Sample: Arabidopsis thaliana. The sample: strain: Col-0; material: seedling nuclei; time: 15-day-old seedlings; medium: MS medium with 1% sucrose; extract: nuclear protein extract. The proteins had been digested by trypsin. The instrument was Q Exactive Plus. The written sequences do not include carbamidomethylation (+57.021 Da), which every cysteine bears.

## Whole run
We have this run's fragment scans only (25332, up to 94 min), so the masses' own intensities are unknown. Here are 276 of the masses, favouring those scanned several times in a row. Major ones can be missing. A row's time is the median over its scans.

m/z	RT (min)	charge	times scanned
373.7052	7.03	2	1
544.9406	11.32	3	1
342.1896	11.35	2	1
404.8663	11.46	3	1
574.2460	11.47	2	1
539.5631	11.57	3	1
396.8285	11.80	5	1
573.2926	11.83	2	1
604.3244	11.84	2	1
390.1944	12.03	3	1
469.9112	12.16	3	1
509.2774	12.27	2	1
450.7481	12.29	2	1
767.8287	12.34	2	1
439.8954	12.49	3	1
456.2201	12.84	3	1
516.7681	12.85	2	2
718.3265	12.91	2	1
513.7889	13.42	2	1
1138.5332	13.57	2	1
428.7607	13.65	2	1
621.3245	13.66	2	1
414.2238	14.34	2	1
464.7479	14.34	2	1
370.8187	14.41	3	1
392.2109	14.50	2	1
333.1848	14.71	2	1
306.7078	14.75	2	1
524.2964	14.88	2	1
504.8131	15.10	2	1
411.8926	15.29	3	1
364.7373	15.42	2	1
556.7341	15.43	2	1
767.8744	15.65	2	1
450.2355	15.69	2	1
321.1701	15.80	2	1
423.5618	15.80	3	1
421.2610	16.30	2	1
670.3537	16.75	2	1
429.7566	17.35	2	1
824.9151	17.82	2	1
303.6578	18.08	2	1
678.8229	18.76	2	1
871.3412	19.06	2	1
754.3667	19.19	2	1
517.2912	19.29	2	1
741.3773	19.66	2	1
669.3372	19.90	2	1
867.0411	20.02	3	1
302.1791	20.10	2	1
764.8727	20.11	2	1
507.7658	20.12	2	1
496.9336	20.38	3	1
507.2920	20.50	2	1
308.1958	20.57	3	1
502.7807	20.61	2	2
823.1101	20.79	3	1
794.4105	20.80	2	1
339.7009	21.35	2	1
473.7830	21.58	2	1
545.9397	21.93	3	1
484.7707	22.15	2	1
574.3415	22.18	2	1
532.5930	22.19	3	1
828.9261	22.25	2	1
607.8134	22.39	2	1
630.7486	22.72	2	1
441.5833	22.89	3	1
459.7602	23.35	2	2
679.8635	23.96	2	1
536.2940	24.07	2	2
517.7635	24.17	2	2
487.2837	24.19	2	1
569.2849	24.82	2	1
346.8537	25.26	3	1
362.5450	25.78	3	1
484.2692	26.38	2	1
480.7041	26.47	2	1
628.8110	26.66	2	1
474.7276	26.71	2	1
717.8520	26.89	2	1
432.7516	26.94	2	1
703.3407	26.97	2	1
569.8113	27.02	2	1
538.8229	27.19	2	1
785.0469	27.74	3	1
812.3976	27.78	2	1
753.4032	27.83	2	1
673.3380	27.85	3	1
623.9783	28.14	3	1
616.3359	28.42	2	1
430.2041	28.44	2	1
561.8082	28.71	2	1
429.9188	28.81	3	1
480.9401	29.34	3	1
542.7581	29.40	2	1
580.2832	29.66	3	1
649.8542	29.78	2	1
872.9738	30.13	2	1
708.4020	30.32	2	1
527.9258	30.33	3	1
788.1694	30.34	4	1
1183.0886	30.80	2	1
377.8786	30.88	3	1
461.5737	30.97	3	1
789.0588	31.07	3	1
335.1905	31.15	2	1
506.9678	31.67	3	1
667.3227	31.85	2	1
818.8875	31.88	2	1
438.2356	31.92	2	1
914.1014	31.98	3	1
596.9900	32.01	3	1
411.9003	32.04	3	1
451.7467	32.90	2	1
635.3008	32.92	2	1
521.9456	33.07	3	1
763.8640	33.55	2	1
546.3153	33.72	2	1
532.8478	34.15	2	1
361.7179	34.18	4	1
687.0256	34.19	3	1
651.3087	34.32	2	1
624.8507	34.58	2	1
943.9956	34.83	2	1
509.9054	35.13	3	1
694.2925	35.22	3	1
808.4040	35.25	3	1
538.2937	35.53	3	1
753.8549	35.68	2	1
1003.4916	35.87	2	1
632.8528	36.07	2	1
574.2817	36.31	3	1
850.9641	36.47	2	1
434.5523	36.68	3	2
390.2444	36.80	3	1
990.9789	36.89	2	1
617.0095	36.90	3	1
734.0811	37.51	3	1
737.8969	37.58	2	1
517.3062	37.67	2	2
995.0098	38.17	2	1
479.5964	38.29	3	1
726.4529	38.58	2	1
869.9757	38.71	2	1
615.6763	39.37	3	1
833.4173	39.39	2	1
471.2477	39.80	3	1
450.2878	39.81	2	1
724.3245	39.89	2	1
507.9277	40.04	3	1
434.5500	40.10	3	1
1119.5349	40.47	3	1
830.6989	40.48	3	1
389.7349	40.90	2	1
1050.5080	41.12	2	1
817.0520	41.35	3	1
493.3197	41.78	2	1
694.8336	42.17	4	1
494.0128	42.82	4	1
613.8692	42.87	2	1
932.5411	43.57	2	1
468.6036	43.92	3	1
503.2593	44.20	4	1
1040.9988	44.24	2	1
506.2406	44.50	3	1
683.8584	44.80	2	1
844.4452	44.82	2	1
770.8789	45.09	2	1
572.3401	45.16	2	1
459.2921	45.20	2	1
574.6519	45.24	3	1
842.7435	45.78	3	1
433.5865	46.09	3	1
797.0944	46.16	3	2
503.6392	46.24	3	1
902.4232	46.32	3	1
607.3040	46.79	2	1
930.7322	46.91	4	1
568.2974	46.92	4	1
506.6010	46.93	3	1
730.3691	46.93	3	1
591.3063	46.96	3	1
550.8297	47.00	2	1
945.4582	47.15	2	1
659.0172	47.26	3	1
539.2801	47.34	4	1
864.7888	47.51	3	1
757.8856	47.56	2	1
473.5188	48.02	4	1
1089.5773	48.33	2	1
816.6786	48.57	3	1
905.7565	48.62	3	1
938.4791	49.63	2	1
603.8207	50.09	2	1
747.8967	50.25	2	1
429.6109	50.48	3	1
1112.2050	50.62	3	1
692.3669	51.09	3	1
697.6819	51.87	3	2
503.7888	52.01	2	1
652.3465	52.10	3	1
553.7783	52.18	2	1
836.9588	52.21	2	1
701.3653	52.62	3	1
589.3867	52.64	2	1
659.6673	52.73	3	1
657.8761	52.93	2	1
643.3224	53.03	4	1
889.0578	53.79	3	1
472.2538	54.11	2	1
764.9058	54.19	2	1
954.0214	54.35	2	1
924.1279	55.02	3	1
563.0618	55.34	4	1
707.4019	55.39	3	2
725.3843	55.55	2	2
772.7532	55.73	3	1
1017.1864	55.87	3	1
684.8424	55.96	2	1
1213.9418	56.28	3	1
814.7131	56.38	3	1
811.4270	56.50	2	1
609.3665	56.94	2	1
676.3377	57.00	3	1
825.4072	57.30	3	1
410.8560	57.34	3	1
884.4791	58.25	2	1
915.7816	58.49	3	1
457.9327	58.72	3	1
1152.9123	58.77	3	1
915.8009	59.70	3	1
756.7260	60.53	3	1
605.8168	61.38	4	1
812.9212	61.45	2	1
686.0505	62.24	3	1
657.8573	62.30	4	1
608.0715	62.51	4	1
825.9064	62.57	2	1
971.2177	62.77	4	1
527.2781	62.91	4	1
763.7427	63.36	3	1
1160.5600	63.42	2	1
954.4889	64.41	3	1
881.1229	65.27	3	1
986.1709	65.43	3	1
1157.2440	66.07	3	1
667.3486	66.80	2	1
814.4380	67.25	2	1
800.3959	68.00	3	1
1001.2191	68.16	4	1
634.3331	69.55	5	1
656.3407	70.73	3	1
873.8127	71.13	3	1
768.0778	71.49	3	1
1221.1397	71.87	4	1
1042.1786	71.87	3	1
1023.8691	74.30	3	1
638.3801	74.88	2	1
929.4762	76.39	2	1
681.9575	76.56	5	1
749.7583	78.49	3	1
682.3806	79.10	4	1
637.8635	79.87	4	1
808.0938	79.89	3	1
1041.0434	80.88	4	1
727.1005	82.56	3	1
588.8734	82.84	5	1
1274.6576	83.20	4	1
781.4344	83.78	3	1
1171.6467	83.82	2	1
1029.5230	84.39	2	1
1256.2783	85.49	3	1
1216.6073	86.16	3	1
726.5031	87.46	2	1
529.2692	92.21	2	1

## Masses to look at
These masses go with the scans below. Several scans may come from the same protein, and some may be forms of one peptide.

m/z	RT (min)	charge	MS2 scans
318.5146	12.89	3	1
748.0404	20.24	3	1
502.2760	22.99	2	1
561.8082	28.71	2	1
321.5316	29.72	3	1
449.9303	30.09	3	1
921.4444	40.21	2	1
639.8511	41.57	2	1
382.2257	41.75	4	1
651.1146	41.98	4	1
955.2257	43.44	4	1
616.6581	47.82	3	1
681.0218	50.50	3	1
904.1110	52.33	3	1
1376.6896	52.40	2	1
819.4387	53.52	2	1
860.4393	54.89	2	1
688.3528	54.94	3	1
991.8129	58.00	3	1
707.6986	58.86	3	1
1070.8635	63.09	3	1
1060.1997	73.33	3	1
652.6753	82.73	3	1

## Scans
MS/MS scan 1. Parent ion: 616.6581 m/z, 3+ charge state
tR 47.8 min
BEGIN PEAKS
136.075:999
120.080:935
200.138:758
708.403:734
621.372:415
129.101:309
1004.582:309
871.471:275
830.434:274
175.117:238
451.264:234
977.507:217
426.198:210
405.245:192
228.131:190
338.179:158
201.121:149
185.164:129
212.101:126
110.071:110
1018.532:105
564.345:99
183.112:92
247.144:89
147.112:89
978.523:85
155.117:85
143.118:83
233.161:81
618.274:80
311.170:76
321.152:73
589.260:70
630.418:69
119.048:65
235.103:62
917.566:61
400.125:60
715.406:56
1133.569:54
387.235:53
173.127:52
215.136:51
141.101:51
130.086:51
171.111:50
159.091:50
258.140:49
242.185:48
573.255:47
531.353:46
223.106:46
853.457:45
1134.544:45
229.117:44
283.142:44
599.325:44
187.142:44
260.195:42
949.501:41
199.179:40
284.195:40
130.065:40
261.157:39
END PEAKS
Fragment annotation:
120.080: imm F
136.075: imm Y
143.118: int GL-CO
171.111: int GL
175.117: y1
212.101: int PN
242.185: b2
284.195: int GLI
311.170: int PNV
321.152: y2-NH3
338.179: y2
387.235: b3-H2O
405.245: b3
426.198: int PNVD
451.264: y3
564.345: y4
599.325: b5-NH3
621.372: y5
708.403: y6
715.406: b6
830.434: b7
853.457: y7-H2O
871.471: y7
977.507: b8
1018.532: y8
1133.569: y9
Best match: KLYPNVDFYSGLIYR
Confidence in the match: high
Alternatives: nothing close

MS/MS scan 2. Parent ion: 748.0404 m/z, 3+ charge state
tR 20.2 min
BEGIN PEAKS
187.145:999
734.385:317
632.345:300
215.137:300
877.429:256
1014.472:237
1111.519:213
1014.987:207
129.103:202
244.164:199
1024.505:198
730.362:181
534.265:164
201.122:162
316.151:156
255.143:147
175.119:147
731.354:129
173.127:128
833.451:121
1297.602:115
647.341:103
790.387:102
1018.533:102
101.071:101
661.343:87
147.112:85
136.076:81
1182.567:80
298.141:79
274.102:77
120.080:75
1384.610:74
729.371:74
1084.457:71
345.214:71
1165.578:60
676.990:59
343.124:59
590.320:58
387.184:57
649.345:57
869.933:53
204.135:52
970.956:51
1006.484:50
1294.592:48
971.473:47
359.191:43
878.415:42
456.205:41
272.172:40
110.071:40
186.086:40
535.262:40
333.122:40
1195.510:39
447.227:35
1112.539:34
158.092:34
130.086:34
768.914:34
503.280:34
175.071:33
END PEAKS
Fragment annotation:
101.071: imm Q
120.080: imm F
158.092: y1-NH3
175.119: y1
187.145: a2
215.137: b2
447.227: y4
534.265: y5
647.341: y6
734.385: y7
768.914: y14++
833.451: y8
869.933: y16++
970.956: y18++
1014.472: y19++
1018.533: y10
1165.578: y11
Best match: TLSSDSDKDKFGQVSISNASR
Confidence in the match: high
Alternatives: nothing close

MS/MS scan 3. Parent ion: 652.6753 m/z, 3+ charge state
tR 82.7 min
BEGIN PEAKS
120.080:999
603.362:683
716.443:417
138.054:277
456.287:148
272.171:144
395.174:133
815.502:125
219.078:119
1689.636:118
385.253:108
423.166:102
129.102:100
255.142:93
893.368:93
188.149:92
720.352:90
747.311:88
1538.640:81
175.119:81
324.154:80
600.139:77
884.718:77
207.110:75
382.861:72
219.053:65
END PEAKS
Fragment annotation:
120.080: imm F
175.119: y1
219.078: b2
255.142: y2-NH3
272.171: y2
324.154: int PPE
385.253: y3
395.174: a4
423.166: b4
456.287: y4
603.362: y5
716.443: y6
815.502: y7
893.368: b8
Best match: AM[Oxidation]GFPPEFFTVLFAIPR
Confidence in the match: high
Alternatives: nothing close

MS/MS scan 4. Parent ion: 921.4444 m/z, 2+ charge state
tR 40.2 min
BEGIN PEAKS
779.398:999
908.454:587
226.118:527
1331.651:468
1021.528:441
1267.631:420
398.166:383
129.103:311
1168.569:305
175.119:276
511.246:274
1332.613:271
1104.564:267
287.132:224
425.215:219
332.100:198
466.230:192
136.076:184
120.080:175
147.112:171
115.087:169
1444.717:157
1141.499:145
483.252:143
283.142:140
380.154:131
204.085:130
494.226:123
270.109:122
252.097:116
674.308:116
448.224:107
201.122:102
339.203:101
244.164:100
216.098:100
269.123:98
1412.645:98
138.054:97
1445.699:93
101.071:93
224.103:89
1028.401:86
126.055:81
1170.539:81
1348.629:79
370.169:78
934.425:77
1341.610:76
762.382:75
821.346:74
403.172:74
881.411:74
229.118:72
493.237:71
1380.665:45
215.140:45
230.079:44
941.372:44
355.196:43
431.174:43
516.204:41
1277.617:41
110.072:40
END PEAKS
Fragment annotation:
101.071: imm Q
136.076: imm Y
175.119: y1
201.122: int IS
226.118: int PQ
252.097: b3-H2O
270.109: b3
283.142: int GPQ
339.203: int PQL
355.196: int PSGI
370.169: a4
380.154: b4-H2O
398.166: b4
425.215: y3
493.237: b5-H2O
494.226: b5-NH3
511.246: b5
674.308: b6
762.382: y7-NH3
779.398: y7
821.346: b7
908.454: y8
934.425: b8
1021.528: y9
1104.564: y10-CH4SO
1168.569: y10
1267.631: y11-CH4SO
1331.651: y11
1444.717: y12
Best match: DGPQLYM[Oxidation]IEPSGISYR
Confidence in the match: high
Alternatives: nothing close

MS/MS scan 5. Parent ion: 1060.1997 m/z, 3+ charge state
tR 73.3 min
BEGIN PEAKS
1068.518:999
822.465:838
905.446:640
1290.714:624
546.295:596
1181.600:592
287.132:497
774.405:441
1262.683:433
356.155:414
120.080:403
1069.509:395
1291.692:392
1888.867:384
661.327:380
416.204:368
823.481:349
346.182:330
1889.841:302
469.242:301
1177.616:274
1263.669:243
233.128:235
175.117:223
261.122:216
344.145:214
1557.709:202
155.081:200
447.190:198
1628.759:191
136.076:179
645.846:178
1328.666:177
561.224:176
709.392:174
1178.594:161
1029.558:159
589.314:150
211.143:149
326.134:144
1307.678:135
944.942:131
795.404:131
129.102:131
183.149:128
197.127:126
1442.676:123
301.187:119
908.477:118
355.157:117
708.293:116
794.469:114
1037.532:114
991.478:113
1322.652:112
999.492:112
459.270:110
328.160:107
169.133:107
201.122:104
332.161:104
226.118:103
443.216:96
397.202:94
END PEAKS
Fragment annotation:
120.080: imm F
136.076: imm Y
169.133: int PV-CO
175.117: y1
183.149: int LP-CO
197.127: int PV
201.122: int SL
211.143: int LP
233.128: int PY-CO
261.122: int PY
332.161: int PYA
346.182: y3
356.155: int PSGN
416.204: b4
447.190: int MLDS
459.270: y4
469.242: int PSGNL
546.295: y5
561.224: int PYADN
589.314: b12++
645.846: b13++
661.327: y6
708.293: int PYADNF
709.392: b7
774.405: y7
794.469: a8
822.465: b8
905.446: y8
944.942: y16++
999.492: b19++
1068.518: y9
1177.616: b12
1181.600: y10
1290.714: b13
1328.666: y11
1557.709: y13
1628.759: y14
1888.867: y16
Best match: MAGRPPVLPSGNLPYADNFLYMLDSLGNR
Confidence in the match: high
Alternatives: nothing close

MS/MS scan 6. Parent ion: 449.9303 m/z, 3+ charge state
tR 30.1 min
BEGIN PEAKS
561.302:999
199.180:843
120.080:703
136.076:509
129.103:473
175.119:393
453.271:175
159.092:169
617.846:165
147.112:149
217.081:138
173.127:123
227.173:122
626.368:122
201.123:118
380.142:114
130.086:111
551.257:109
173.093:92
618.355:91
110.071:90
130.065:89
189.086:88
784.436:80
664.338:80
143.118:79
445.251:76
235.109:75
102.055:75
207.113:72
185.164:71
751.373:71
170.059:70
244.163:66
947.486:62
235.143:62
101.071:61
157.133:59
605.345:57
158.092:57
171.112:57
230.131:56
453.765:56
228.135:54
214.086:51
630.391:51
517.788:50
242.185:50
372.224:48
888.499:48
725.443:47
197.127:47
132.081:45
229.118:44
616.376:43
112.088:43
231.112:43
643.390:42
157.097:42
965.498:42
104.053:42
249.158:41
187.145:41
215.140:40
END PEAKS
Fragment annotation:
101.071: imm Q
102.055: imm E
112.088: imm R-NH3
136.076: imm Y
143.118: int VA-CO
158.092: y1-NH3
171.112: int VA
173.127: int IS-CO
175.119: y1
189.086: int SE-CO
199.180: a2
201.123: int IS
217.081: int SE
227.173: b2
380.142: int SEY
453.271: y7++
517.788: y8++
561.302: y9++
617.846: y10++
626.368: y5-NH3
643.390: y5
725.443: y6-NH3
888.499: y7-NH3
Best match: LISEYVAQLRR
Confidence in the match: high
Alternatives: nothing close

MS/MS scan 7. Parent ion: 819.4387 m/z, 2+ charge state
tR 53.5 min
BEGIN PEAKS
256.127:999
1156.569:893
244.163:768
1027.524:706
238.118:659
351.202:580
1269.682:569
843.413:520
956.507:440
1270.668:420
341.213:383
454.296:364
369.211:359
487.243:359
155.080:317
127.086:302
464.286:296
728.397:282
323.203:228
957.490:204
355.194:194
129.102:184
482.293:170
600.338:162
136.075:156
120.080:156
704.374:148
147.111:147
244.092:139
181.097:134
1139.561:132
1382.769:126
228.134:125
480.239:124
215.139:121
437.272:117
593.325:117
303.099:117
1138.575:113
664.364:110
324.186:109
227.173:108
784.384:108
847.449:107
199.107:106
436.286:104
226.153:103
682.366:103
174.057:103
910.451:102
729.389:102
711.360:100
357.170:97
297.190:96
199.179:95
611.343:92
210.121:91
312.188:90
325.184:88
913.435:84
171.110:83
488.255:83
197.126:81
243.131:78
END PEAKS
Fragment annotation:
127.086: a2
129.102: y1-H2O
147.111: y1
155.080: b2
171.110: int PT-CO
181.097: int PT-H2O
197.126: int TL-H2O
199.107: int PT
199.179: int LL-CO
215.139: int TL
226.153: y2-H2O
227.173: int LL
228.134: a3
238.118: b3-H2O
243.131: int LE
244.092: int DQ
244.163: y2
256.127: b3
312.188: int PTL
341.213: a4
351.202: b4-H2O
355.194: y3-H2O
369.211: b4
454.296: a5
464.286: b5-H2O
482.293: b5
487.243: y4
593.325: b6-H2O
600.338: y5
611.343: b6
664.364: b7-H2O
682.366: b7
711.360: y6-NH3
728.397: y6
843.413: y7
956.507: y8
1027.524: y9
1138.575: y10-H2O
1139.561: y10-NH3
1156.569: y10
1269.682: y11
1382.769: y12
Best match: GPTLLEALDQINEPK
Confidence in the match: high
Alternatives: nothing close

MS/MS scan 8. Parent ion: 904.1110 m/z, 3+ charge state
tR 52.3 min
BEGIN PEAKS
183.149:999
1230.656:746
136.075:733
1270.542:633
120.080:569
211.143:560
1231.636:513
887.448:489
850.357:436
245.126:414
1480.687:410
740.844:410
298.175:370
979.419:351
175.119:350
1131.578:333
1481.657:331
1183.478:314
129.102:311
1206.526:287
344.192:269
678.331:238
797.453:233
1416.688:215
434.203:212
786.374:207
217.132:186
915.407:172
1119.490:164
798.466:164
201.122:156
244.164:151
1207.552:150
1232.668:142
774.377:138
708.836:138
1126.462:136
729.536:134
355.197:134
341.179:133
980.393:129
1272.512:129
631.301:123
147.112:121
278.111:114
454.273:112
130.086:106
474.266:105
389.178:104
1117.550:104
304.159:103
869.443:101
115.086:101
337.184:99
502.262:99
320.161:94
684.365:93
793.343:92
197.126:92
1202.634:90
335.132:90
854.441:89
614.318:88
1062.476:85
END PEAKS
Fragment annotation:
120.080: imm F
129.102: a2
136.075: imm Y
175.119: y1
183.149: int IP-CO
197.126: int VP
201.122: int IS
211.143: int IP
217.132: int PF-CO
245.126: int PF
278.111: int YN
298.175: int PIS
304.159: y2
320.161: b3
355.197: int PISG
434.203: b4
502.262: int PISGF
678.331: y5
708.836: y13-CH4SO++
740.844: y13++
774.377: b7
786.374: y7-CH4SO
793.343: y6
850.357: y7
869.443: b8-H2O
887.448: b8
979.419: y8
1126.462: y9
1131.578: b10
1230.656: b11
1270.542: y11
1480.687: y13
Best match: VGYNPDKIPFVPISGFEGDNM[Oxidation]IER
Confidence in the match: high
Alternatives: nothing close

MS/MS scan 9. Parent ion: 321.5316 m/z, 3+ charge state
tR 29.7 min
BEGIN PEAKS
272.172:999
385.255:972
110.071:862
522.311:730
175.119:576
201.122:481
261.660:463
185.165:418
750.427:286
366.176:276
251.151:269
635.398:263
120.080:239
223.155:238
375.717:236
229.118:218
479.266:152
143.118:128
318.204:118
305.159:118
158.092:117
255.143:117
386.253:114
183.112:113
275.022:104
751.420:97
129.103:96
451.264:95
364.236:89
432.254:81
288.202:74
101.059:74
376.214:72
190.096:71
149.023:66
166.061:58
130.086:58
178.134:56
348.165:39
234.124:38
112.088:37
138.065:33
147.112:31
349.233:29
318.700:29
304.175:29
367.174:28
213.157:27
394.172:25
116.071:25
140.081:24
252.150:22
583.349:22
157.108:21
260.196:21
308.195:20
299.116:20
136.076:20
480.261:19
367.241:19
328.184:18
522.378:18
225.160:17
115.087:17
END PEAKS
Fragment annotation:
110.071: imm H
112.088: imm R-NH3
157.108: y1-H2O
158.092: y1-NH3
175.119: y1
185.165: a2
201.122: int ID-CO
213.157: b2
223.155: int LH-CO
229.118: int ID
251.151: int LH
255.143: y2-NH3
261.660: y4++
272.172: y2
318.204: y5++
328.184: b3
364.236: int LHI
366.176: int DLH
375.717: y6++
385.255: y3
432.254: y7++
522.311: y4
635.398: y5
750.427: y6
Best match: VIDLHIPR
Confidence in the match: high
Alternatives: nothing close

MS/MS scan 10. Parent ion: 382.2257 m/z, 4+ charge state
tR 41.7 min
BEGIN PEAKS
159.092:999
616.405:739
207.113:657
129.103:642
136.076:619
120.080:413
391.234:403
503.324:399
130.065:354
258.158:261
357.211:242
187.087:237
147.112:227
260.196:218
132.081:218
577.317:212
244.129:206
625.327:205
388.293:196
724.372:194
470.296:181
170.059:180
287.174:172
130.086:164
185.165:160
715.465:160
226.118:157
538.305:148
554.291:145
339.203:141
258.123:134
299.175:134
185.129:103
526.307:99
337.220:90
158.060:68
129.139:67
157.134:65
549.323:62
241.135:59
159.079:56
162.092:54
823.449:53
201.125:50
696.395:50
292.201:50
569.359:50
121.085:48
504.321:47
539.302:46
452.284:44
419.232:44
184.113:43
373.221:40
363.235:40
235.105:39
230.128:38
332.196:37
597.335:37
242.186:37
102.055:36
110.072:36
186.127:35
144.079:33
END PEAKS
Fragment annotation:
120.080: imm F
121.085: imm F isotope
129.103: y1-H2O
130.086: y1-NH3
136.076: imm Y
147.112: y1
159.092: imm W
207.113: a2
230.128: int AW-CO
235.105: b2
242.186: y2-H2O
244.129: int DK
258.123: int AW
260.196: y2
357.211: int LDK
363.235: a3
373.221: b3-H2O
388.293: y3
391.234: b3
470.296: int LDKL
503.324: y4
554.291: b4
597.335: a5
616.405: y5
625.327: b5
715.465: y6
Best match: SFK[Dimethyl]YAWVLDKLK
Confidence in the match: fairly high
Alternatives: nothing close

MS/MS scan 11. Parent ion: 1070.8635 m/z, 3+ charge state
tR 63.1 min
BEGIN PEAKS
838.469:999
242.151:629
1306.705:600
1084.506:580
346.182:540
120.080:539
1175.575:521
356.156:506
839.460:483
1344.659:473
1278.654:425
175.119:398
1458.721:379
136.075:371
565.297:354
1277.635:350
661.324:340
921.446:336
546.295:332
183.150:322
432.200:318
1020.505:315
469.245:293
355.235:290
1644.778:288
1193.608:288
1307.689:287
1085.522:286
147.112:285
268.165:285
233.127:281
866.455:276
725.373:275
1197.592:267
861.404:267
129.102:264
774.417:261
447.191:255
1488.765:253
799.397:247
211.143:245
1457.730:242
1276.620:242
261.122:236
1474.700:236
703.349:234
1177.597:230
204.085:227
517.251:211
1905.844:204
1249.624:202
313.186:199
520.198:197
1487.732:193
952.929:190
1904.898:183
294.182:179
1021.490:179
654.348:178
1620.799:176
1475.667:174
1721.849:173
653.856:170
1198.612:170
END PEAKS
Relative to scan 5, the neutral mass is about 31.99 Da heavier. Shared peaks include scan 5's y1, y3, y5, y6 and y7.
Fragment annotation:
120.080: imm F
136.075: imm Y
175.119: y1
183.150: int LP-CO
211.143: int LP
233.127: int PY-CO
261.122: int PY
294.182: int PPV
346.182: y3
356.156: int PSGN
432.200: b4
546.295: y5
653.856: b13++
661.324: y6
725.373: b7
774.417: y7
838.469: b8
921.446: y8
952.929: y16++
1020.505: y9-CH4SO
1084.506: y9
1193.608: b12
1197.592: y10
1306.705: b13
1344.659: y11
1458.721: y12
1487.732: y27-H2O++
1620.799: b16-NH3
1644.778: y14
1904.898: y16
Best match: M[Oxidation]AGRPPVLPSGNLPYADNFLYM[Oxidation]LDSLGNR
Confidence in the match: high
Alternatives: nothing close

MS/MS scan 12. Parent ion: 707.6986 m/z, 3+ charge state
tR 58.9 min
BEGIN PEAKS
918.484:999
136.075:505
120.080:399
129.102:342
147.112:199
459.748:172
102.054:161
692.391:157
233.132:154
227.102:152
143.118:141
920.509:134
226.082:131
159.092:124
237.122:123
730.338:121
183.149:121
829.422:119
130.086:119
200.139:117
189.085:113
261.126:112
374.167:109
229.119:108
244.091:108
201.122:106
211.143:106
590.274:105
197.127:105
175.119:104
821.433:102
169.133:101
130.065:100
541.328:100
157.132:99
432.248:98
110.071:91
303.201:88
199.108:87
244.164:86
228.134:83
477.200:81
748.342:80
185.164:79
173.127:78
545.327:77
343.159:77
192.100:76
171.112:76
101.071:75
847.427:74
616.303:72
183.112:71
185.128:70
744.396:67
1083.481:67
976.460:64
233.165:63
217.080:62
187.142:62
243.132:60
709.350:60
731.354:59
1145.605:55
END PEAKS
Fragment annotation:
102.054: imm E
120.080: imm F
129.102: y1-H2O
130.086: y1-NH3
143.118: int IG-CO
147.112: y1
171.112: int IG
173.127: int LS-CO
183.112: int LS-H2O
183.149: int IP-CO
189.085: int SE-CO
197.127: b2-CH4SO
199.108: int PE-CO
200.139: int NI-CO
201.122: int LS
211.143: int IP
217.080: int SE
226.082: int EN-H2O
227.102: int PE
228.134: int NI
229.119: int VE
233.132: a2
243.132: int EI
244.091: int EN
261.126: b2
303.201: y3
343.159: int VEN
374.167: int PEF
432.248: y4
459.748: y8++
477.200: b4
545.327: y5
590.274: b5
692.391: y6
730.338: b7-H2O
748.342: b7
821.433: y7
829.422: b8-H2O
847.427: b8
918.484: y8
976.460: b9
1145.605: y10
Best match: M[Oxidation]LSEIGTVENIPEFIEGVK
Confidence in the match: high
Alternatives: nothing close

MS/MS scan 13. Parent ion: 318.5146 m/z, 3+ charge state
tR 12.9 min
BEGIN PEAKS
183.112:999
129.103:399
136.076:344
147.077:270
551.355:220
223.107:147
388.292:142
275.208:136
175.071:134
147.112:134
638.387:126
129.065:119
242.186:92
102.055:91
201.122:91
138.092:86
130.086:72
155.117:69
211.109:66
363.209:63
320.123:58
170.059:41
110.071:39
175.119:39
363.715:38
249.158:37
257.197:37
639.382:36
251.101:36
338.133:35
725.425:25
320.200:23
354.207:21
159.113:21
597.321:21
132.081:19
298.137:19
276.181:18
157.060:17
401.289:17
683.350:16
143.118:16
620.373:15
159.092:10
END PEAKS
Fragment annotation:
102.055: a1
129.103: y1-H2O
130.086: y1-NH3
136.076: imm Y
147.112: y1
201.122: a2
211.109: b2-H2O
257.197: y2-H2O
275.208: y2
276.181: y4++
298.137: b3-H2O
320.123: int SSY-H2O
338.133: int SSY
354.207: y6-H2O++
363.209: y6++
388.292: y3
551.355: y4
620.373: y5-H2O
638.387: y5
725.425: y6
Best match: EVSSYLKK
Confidence in the match: high
Alternatives: nothing close

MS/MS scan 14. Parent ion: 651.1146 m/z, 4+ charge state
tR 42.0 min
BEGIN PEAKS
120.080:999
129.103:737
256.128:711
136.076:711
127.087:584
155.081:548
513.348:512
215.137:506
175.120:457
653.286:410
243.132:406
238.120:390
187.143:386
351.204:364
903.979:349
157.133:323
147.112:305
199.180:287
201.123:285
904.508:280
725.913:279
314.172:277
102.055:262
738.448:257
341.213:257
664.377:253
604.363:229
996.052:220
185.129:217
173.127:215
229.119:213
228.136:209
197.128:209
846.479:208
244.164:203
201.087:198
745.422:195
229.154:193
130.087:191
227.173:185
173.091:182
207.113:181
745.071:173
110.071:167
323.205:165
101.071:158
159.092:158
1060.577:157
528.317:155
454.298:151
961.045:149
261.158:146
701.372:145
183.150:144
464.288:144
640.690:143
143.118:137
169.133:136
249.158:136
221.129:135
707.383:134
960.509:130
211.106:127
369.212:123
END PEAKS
Fragment annotation:
101.071: imm Q
102.055: imm E
127.087: a2
155.081: b2
175.120: y1
228.136: a3
238.120: b3-H2O
256.128: b3
314.172: int LEA
351.204: b4-H2O
369.212: b4
464.288: b5-H2O
513.348: y4
604.363: y10++
640.690: y16+++
664.377: y17+++
707.383: y18+++
725.913: y12++
745.071: y19+++
846.479: y14++
903.979: y15++
996.052: y17++
1060.577: y18++
Best match: GPTLLEALDQINEPK[Methyl]RPSDKPLR
Confidence in the match: very low
Alternatives: GPTLLEALDQINEPKRPSD[Methyl]KPLR - very low; GPTLLEALDQINE[Methyl]PKRPSDKPLR - very low
Positional isomers that this scan does not fully resolve.

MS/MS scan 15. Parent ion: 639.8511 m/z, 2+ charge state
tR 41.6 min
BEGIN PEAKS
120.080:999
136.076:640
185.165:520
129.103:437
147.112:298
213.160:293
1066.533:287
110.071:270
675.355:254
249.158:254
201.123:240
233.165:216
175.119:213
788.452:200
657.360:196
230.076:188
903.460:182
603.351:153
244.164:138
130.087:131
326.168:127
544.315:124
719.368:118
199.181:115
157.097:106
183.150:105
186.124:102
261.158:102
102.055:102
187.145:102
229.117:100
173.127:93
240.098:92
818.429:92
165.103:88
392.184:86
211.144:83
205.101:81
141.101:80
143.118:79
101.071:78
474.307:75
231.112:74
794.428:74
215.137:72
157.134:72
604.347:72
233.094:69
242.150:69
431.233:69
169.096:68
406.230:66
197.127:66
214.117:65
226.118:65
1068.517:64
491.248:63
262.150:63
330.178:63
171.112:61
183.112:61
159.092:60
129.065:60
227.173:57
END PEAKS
Fragment annotation:
101.071: imm Q
136.076: imm Y
175.119: y1
185.165: a2
213.160: b2
431.233: y4
491.248: b4
544.315: y5
675.355: y6
788.452: y7
903.460: y8
1066.533: y9
Best match: VLYDIMIQAGR
Confidence in the match: high
Alternatives: nothing close

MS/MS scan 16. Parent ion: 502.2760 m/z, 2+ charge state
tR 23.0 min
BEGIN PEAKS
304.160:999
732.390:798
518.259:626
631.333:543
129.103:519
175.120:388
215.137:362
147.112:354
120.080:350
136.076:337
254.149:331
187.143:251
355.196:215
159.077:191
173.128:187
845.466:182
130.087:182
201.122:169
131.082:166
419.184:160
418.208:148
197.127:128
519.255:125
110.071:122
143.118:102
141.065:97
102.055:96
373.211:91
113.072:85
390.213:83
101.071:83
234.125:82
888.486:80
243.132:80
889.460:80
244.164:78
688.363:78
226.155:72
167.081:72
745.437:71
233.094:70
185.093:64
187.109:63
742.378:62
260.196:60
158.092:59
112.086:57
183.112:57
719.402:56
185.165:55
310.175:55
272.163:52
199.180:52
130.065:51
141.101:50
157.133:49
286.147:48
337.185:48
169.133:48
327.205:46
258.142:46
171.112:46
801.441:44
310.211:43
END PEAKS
Fragment annotation:
102.055: imm E
112.086: imm R-NH3
131.082: a2
141.065: b2-H2O
158.092: y1-NH3
159.077: b2
175.120: y1
187.143: int TL-CO
197.127: int TL-H2O
215.137: int TL
244.164: a3
254.149: b3-H2O
272.163: b3
286.147: y2-H2O
304.160: y2
355.196: b4-H2O
373.211: b4
419.184: y3
518.259: y4
631.333: y5
732.390: y6
845.466: y7
Best match: GTLTIVDER
Confidence in the match: high
Alternatives: nothing close

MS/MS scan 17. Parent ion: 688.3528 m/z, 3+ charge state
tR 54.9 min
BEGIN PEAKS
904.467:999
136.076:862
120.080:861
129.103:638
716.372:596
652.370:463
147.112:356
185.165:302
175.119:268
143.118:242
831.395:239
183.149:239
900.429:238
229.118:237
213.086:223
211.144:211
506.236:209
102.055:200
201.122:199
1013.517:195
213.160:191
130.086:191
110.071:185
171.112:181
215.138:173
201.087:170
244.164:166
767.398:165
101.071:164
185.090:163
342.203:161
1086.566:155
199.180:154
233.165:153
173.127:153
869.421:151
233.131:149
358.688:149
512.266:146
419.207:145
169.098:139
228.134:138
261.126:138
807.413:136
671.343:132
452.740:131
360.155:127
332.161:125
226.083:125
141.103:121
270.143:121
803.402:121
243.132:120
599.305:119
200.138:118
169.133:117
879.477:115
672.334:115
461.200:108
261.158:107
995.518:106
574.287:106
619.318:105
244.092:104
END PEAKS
Fragment annotation:
102.055: imm E
120.080: imm F
129.103: y1-H2O
130.086: y1-NH3
147.112: y1
233.131: a2
261.126: b2
332.161: b3
360.155: int PDF
452.740: y8++
461.200: b4
574.287: b5
803.402: b8
807.413: y7
904.467: y8
Best match: M[Oxidation]LAEIGTAENIPDFIEGVK
Confidence in the match: fairly high
Alternatives: nothing close

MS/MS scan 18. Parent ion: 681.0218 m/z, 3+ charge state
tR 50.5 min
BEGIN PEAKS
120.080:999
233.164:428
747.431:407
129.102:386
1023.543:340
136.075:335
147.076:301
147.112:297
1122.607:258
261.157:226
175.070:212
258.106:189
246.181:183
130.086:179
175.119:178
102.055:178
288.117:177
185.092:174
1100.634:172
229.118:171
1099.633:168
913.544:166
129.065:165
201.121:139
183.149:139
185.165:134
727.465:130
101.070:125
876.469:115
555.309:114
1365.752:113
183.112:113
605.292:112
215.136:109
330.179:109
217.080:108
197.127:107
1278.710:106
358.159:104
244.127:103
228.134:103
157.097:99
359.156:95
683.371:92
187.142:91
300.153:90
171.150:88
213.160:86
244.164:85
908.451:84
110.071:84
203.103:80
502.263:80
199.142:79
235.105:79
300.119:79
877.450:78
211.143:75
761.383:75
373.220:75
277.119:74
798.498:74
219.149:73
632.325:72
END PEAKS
Fragment annotation:
102.055: imm E
120.080: imm F
129.102: y1-H2O
130.086: y1-NH3
147.076: a2
147.112: y1
175.070: b2
244.127: int SGV
246.181: y2
258.106: b3-H2O
288.117: int TDA
300.153: int DAL
359.156: b4-H2O
373.220: int PFK
502.263: int EPFK
683.371: y12++
747.431: y6
876.469: y7
1023.543: y8
1122.607: y9
1278.710: y11
1365.752: y12
Best match: SSTTDALSGVVFEPFKEVK
Confidence in the match: high
Alternatives: nothing close

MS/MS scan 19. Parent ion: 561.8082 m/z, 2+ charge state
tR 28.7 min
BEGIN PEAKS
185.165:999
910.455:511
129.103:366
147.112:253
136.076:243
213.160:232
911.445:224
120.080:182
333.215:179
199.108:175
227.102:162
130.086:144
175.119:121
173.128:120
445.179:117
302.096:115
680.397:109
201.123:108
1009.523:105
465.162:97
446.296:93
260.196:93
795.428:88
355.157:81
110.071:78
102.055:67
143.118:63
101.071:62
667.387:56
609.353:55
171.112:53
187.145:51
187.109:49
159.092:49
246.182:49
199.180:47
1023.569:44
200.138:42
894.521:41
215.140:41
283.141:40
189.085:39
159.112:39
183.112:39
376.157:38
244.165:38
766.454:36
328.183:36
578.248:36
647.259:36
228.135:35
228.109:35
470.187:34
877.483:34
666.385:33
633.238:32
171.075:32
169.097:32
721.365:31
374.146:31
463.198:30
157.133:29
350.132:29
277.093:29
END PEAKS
Fragment annotation:
129.103: y1-H2O
130.086: y1-NH3
136.076: imm Y
147.112: y1
159.112: int SV-CO
169.097: int SV-H2O
173.128: int LS-CO
183.112: int LS-H2O
185.165: a2
187.109: int SV
201.123: int LS
213.160: b2
246.182: y2
302.096: int DDA
328.183: b3
333.215: y3
350.132: int DAY
446.296: y4
465.162: int DDAY
609.353: y5
680.397: y6
795.428: y7
910.455: y8
1009.523: y9
Best match: LVDDAYLSVK
Confidence in the match: high
Alternatives: nothing close

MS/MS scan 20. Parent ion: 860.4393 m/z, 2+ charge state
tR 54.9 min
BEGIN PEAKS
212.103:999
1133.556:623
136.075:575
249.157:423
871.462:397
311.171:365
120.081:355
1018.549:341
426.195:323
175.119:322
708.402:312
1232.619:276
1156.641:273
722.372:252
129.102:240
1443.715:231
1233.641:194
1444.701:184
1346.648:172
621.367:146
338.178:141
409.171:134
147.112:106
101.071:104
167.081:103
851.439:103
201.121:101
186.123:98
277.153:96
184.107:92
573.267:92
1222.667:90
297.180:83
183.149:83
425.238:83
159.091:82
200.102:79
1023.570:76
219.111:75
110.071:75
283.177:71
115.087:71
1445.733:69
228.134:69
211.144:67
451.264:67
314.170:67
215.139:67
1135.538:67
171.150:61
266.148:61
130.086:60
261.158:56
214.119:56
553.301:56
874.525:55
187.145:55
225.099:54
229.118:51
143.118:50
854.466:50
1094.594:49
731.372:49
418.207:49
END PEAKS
Relative to scan 1, this peptide measures about 128.09 Da lighter. The peaks in common include scan 1's y1, y2, y3, y5, y6, y7, y8 and y9. Shifted by that mass: scan 1's b3 to 277.153 (b2 here).
Fragment annotation:
120.081: imm F
136.075: imm Y
175.119: y1
184.107: int PN-CO
186.123: int NV-CO
212.103: int PN
214.119: int NV
249.157: a2
277.153: b2
311.171: int PNV
338.178: y2
426.195: int PNVD
451.264: y3
573.267: int PNVDF
621.367: y5
708.402: y6
722.372: y12++
851.439: p-H2O++
871.462: y7
1018.549: y8
1133.556: y9
1232.619: y10
1346.648: y11
1443.715: y12
Best match: LYPNVDFYSGLIYR
Confidence in the match: high
Alternatives: nothing close

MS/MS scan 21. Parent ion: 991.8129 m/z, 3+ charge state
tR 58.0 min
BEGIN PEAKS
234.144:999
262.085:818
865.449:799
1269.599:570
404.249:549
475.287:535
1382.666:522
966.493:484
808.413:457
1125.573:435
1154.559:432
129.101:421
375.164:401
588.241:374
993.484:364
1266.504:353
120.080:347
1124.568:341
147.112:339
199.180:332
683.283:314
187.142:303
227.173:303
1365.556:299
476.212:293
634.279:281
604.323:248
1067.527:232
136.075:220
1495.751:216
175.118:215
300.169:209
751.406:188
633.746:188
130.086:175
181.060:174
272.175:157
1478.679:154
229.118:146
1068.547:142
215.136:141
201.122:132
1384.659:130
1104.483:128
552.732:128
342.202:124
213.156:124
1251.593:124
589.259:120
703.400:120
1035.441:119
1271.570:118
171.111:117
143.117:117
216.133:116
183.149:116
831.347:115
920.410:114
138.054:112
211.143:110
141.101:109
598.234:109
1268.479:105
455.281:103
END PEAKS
Fragment annotation:
120.080: imm F
129.101: y1-H2O
130.086: y1-NH3
143.117: int AV-CO
147.112: y1
171.111: int AV
187.142: int IT-CO
199.180: int LI-CO
201.122: int IS
215.136: int IT
216.133: y2-H2O
227.173: int LI
229.118: int ID
234.144: y2
262.085: b2
342.202: int IID
375.164: b3
404.249: y4
455.281: int LIID
475.287: y5
476.212: b4
604.323: y6
634.279: b6
751.406: y7
808.413: y8
865.449: y9
920.410: b9
966.493: y10
1035.441: b10
1067.527: y11
1154.559: y12
1251.593: y13-H2O
1266.504: b12
1269.599: y13
1365.556: b13
1382.666: y14
1478.679: b14
1495.751: y15
Best match: NM[Oxidation]ITGTSQADCAVLIIDSTTGGFEAGISK
Confidence in the match: high
Alternatives: nothing close

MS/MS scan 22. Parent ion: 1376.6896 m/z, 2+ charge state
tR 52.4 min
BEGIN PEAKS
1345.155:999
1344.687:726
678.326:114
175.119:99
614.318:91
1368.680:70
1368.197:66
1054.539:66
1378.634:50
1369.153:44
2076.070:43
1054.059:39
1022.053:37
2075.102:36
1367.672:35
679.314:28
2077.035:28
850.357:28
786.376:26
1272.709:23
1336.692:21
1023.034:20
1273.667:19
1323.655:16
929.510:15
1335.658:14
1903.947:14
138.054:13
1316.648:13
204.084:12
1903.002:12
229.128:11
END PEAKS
Fragment annotation:
175.119: y1
678.326: y5
786.376: y7-CH4SO
850.357: y7
929.510: b8
1022.053: y18-CH4SO++
1054.059: y18++
1272.709: b11
1344.687: p-CH4SO++
1367.672: p-H2O++
1368.197: p-NH3++
1903.002: b17
Best match: VGYNPDK[Trimethyl]IPFVPISGFEGDNM[Oxidation]IER
Confidence in the match: very low
Alternatives: nothing close

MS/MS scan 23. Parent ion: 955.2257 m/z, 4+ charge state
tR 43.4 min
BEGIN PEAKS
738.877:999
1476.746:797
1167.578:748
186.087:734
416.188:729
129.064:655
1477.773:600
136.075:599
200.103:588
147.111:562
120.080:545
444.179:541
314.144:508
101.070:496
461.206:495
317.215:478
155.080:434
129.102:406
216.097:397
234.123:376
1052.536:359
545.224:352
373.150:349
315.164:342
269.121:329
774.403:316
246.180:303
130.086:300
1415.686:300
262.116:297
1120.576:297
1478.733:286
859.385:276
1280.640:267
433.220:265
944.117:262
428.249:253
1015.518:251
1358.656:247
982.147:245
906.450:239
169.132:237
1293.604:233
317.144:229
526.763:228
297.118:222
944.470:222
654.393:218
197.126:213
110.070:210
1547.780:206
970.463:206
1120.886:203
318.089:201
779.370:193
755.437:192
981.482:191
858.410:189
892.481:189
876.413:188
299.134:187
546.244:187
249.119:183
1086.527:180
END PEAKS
Fragment annotation:
101.070: a2
110.070: imm H
120.080: imm F
129.064: b2
129.102: y1-H2O
130.086: y1-NH3
136.075: imm Y
147.111: y1
155.080: int PG
169.132: int PV-CO
186.087: int AN
197.126: int PV
200.103: b3
216.097: int SQ
234.123: int NF-CO
246.180: y2
249.119: int FT
262.116: int NF
297.118: b4-NH3
299.134: int TSQ-H2O
314.144: b4
315.164: int SQV
317.144: int TSQ
317.215: y3
428.249: int SQVI
433.220: a5
444.179: b5-NH3
461.206: b5
526.763: y9++
545.224: b6-NH3
654.393: y6
738.877: y13++
755.437: y7
774.403: y14++
858.410: b9-H2O
859.385: b9-NH3
876.413: b9
892.481: y8
981.482: y27+++
1052.536: y9
1167.578: y10
1280.640: y11
1358.656: y25++
1476.746: y13
1547.780: y14
Best match: GAANFTSQVIIMNHPGQIGNGYAPVLDCHTSHIAVK
Confidence in the match: fairly high
Alternatives: nothing close

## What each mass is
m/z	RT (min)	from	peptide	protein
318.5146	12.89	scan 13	EVSSYLKK	A1
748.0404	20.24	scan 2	TLSSDSDKDKFGQVSISNASR	CSY2
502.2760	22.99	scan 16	GTLTIVDER	CSY3
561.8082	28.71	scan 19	LVDDAYLSVK	At5g59250
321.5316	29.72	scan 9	VIDLHIPR	At4g10100 (Q8GW25)
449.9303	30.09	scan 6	LISEYVAQLRR	FER4
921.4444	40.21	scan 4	DGPQLYM[Oxidation]IEPSGISYR	PAG1
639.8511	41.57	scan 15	VLYDIMIQAGR	At4g10100 (Q8GW25)
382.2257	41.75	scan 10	SFK[Dimethyl]YAWVLDKLK	A1
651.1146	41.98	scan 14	GPTLLEALDQINEPK[Methyl]RPSDKPLR (only a guess)	A1, if the peptide is right
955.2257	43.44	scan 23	GAANFTSQVIIMNHPGQIGNGYAPVLDCHTSHIAVK	A1
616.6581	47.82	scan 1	KLYPNVDFYSGLIYR	CSY3 (or a close relative)
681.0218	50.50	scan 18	SSTTDALSGVVFEPFKEVK	FER4
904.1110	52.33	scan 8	VGYNPDKIPFVPISGFEGDNM[Oxidation]IER	A1
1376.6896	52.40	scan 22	VGYNPDK[Trimethyl]IPFVPISGFEGDNM[Oxidation]IER (only a guess)	A1, if the peptide is right
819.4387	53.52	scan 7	GPTLLEALDQINEPK	A1
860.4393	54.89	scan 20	LYPNVDFYSGLIYR	CSY3 (or a close relative)
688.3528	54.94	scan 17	M[Oxidation]LAEIGTAENIPDFIEGVK	CSY2
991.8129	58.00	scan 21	NM[Oxidation]ITGTSQADCAVLIIDSTTGGFEAGISK	A1
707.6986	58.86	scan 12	M[Oxidation]LSEIGTVENIPEFIEGVK	CSY3
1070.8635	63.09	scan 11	M[Oxidation]AGRPPVLPSGNLPYADNFLYM[Oxidation]LDSLGNR	CSY3
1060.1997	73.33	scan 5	MAGRPPVLPSGNLPYADNFLYMLDSLGNR	CSY3
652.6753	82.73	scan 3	AM[Oxidation]GFPPEFFTVLFAIPR	CSY3

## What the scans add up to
- Scans 1, 3, 5, 11, 12, 16 and 20: 6 peptides of Citrate synthase 3, peroxisomal (CSY3, Q9SJH7). These scans cover residues 47-55, 234-262, 329-347 and 408-439 of its 509 residues. 2 of the peptides could also come from a close relative.
- Scans 2 and 17: 2 peptides of Citrate synthase 2, peroxisomal (CSY2, Q9LXS6). These scans cover residues 334-352 and 485-505 of its 514 residues.
- Scans 6 and 18: 2 peptides of Ferritin-4, chloroplastic (FER4, Q9S756). These scans cover residues 56-74 and 232-242 of its 259 residues.
- Scans 7, 8, 10, 13, 21 and 23: 6 peptides of Elongation factor 1-alpha 1 (A1, P0DH99). These scans cover residues 53-64, 101-129, 173-204, 213-227 and 324-359 of its 449 residues. Scans 14 and 22 may belong here too.
- Scans 9 and 15: 2 peptides of At4g10100 (At4g10110, Q8GW25). These scans cover residues 22-40 of its 173 residues.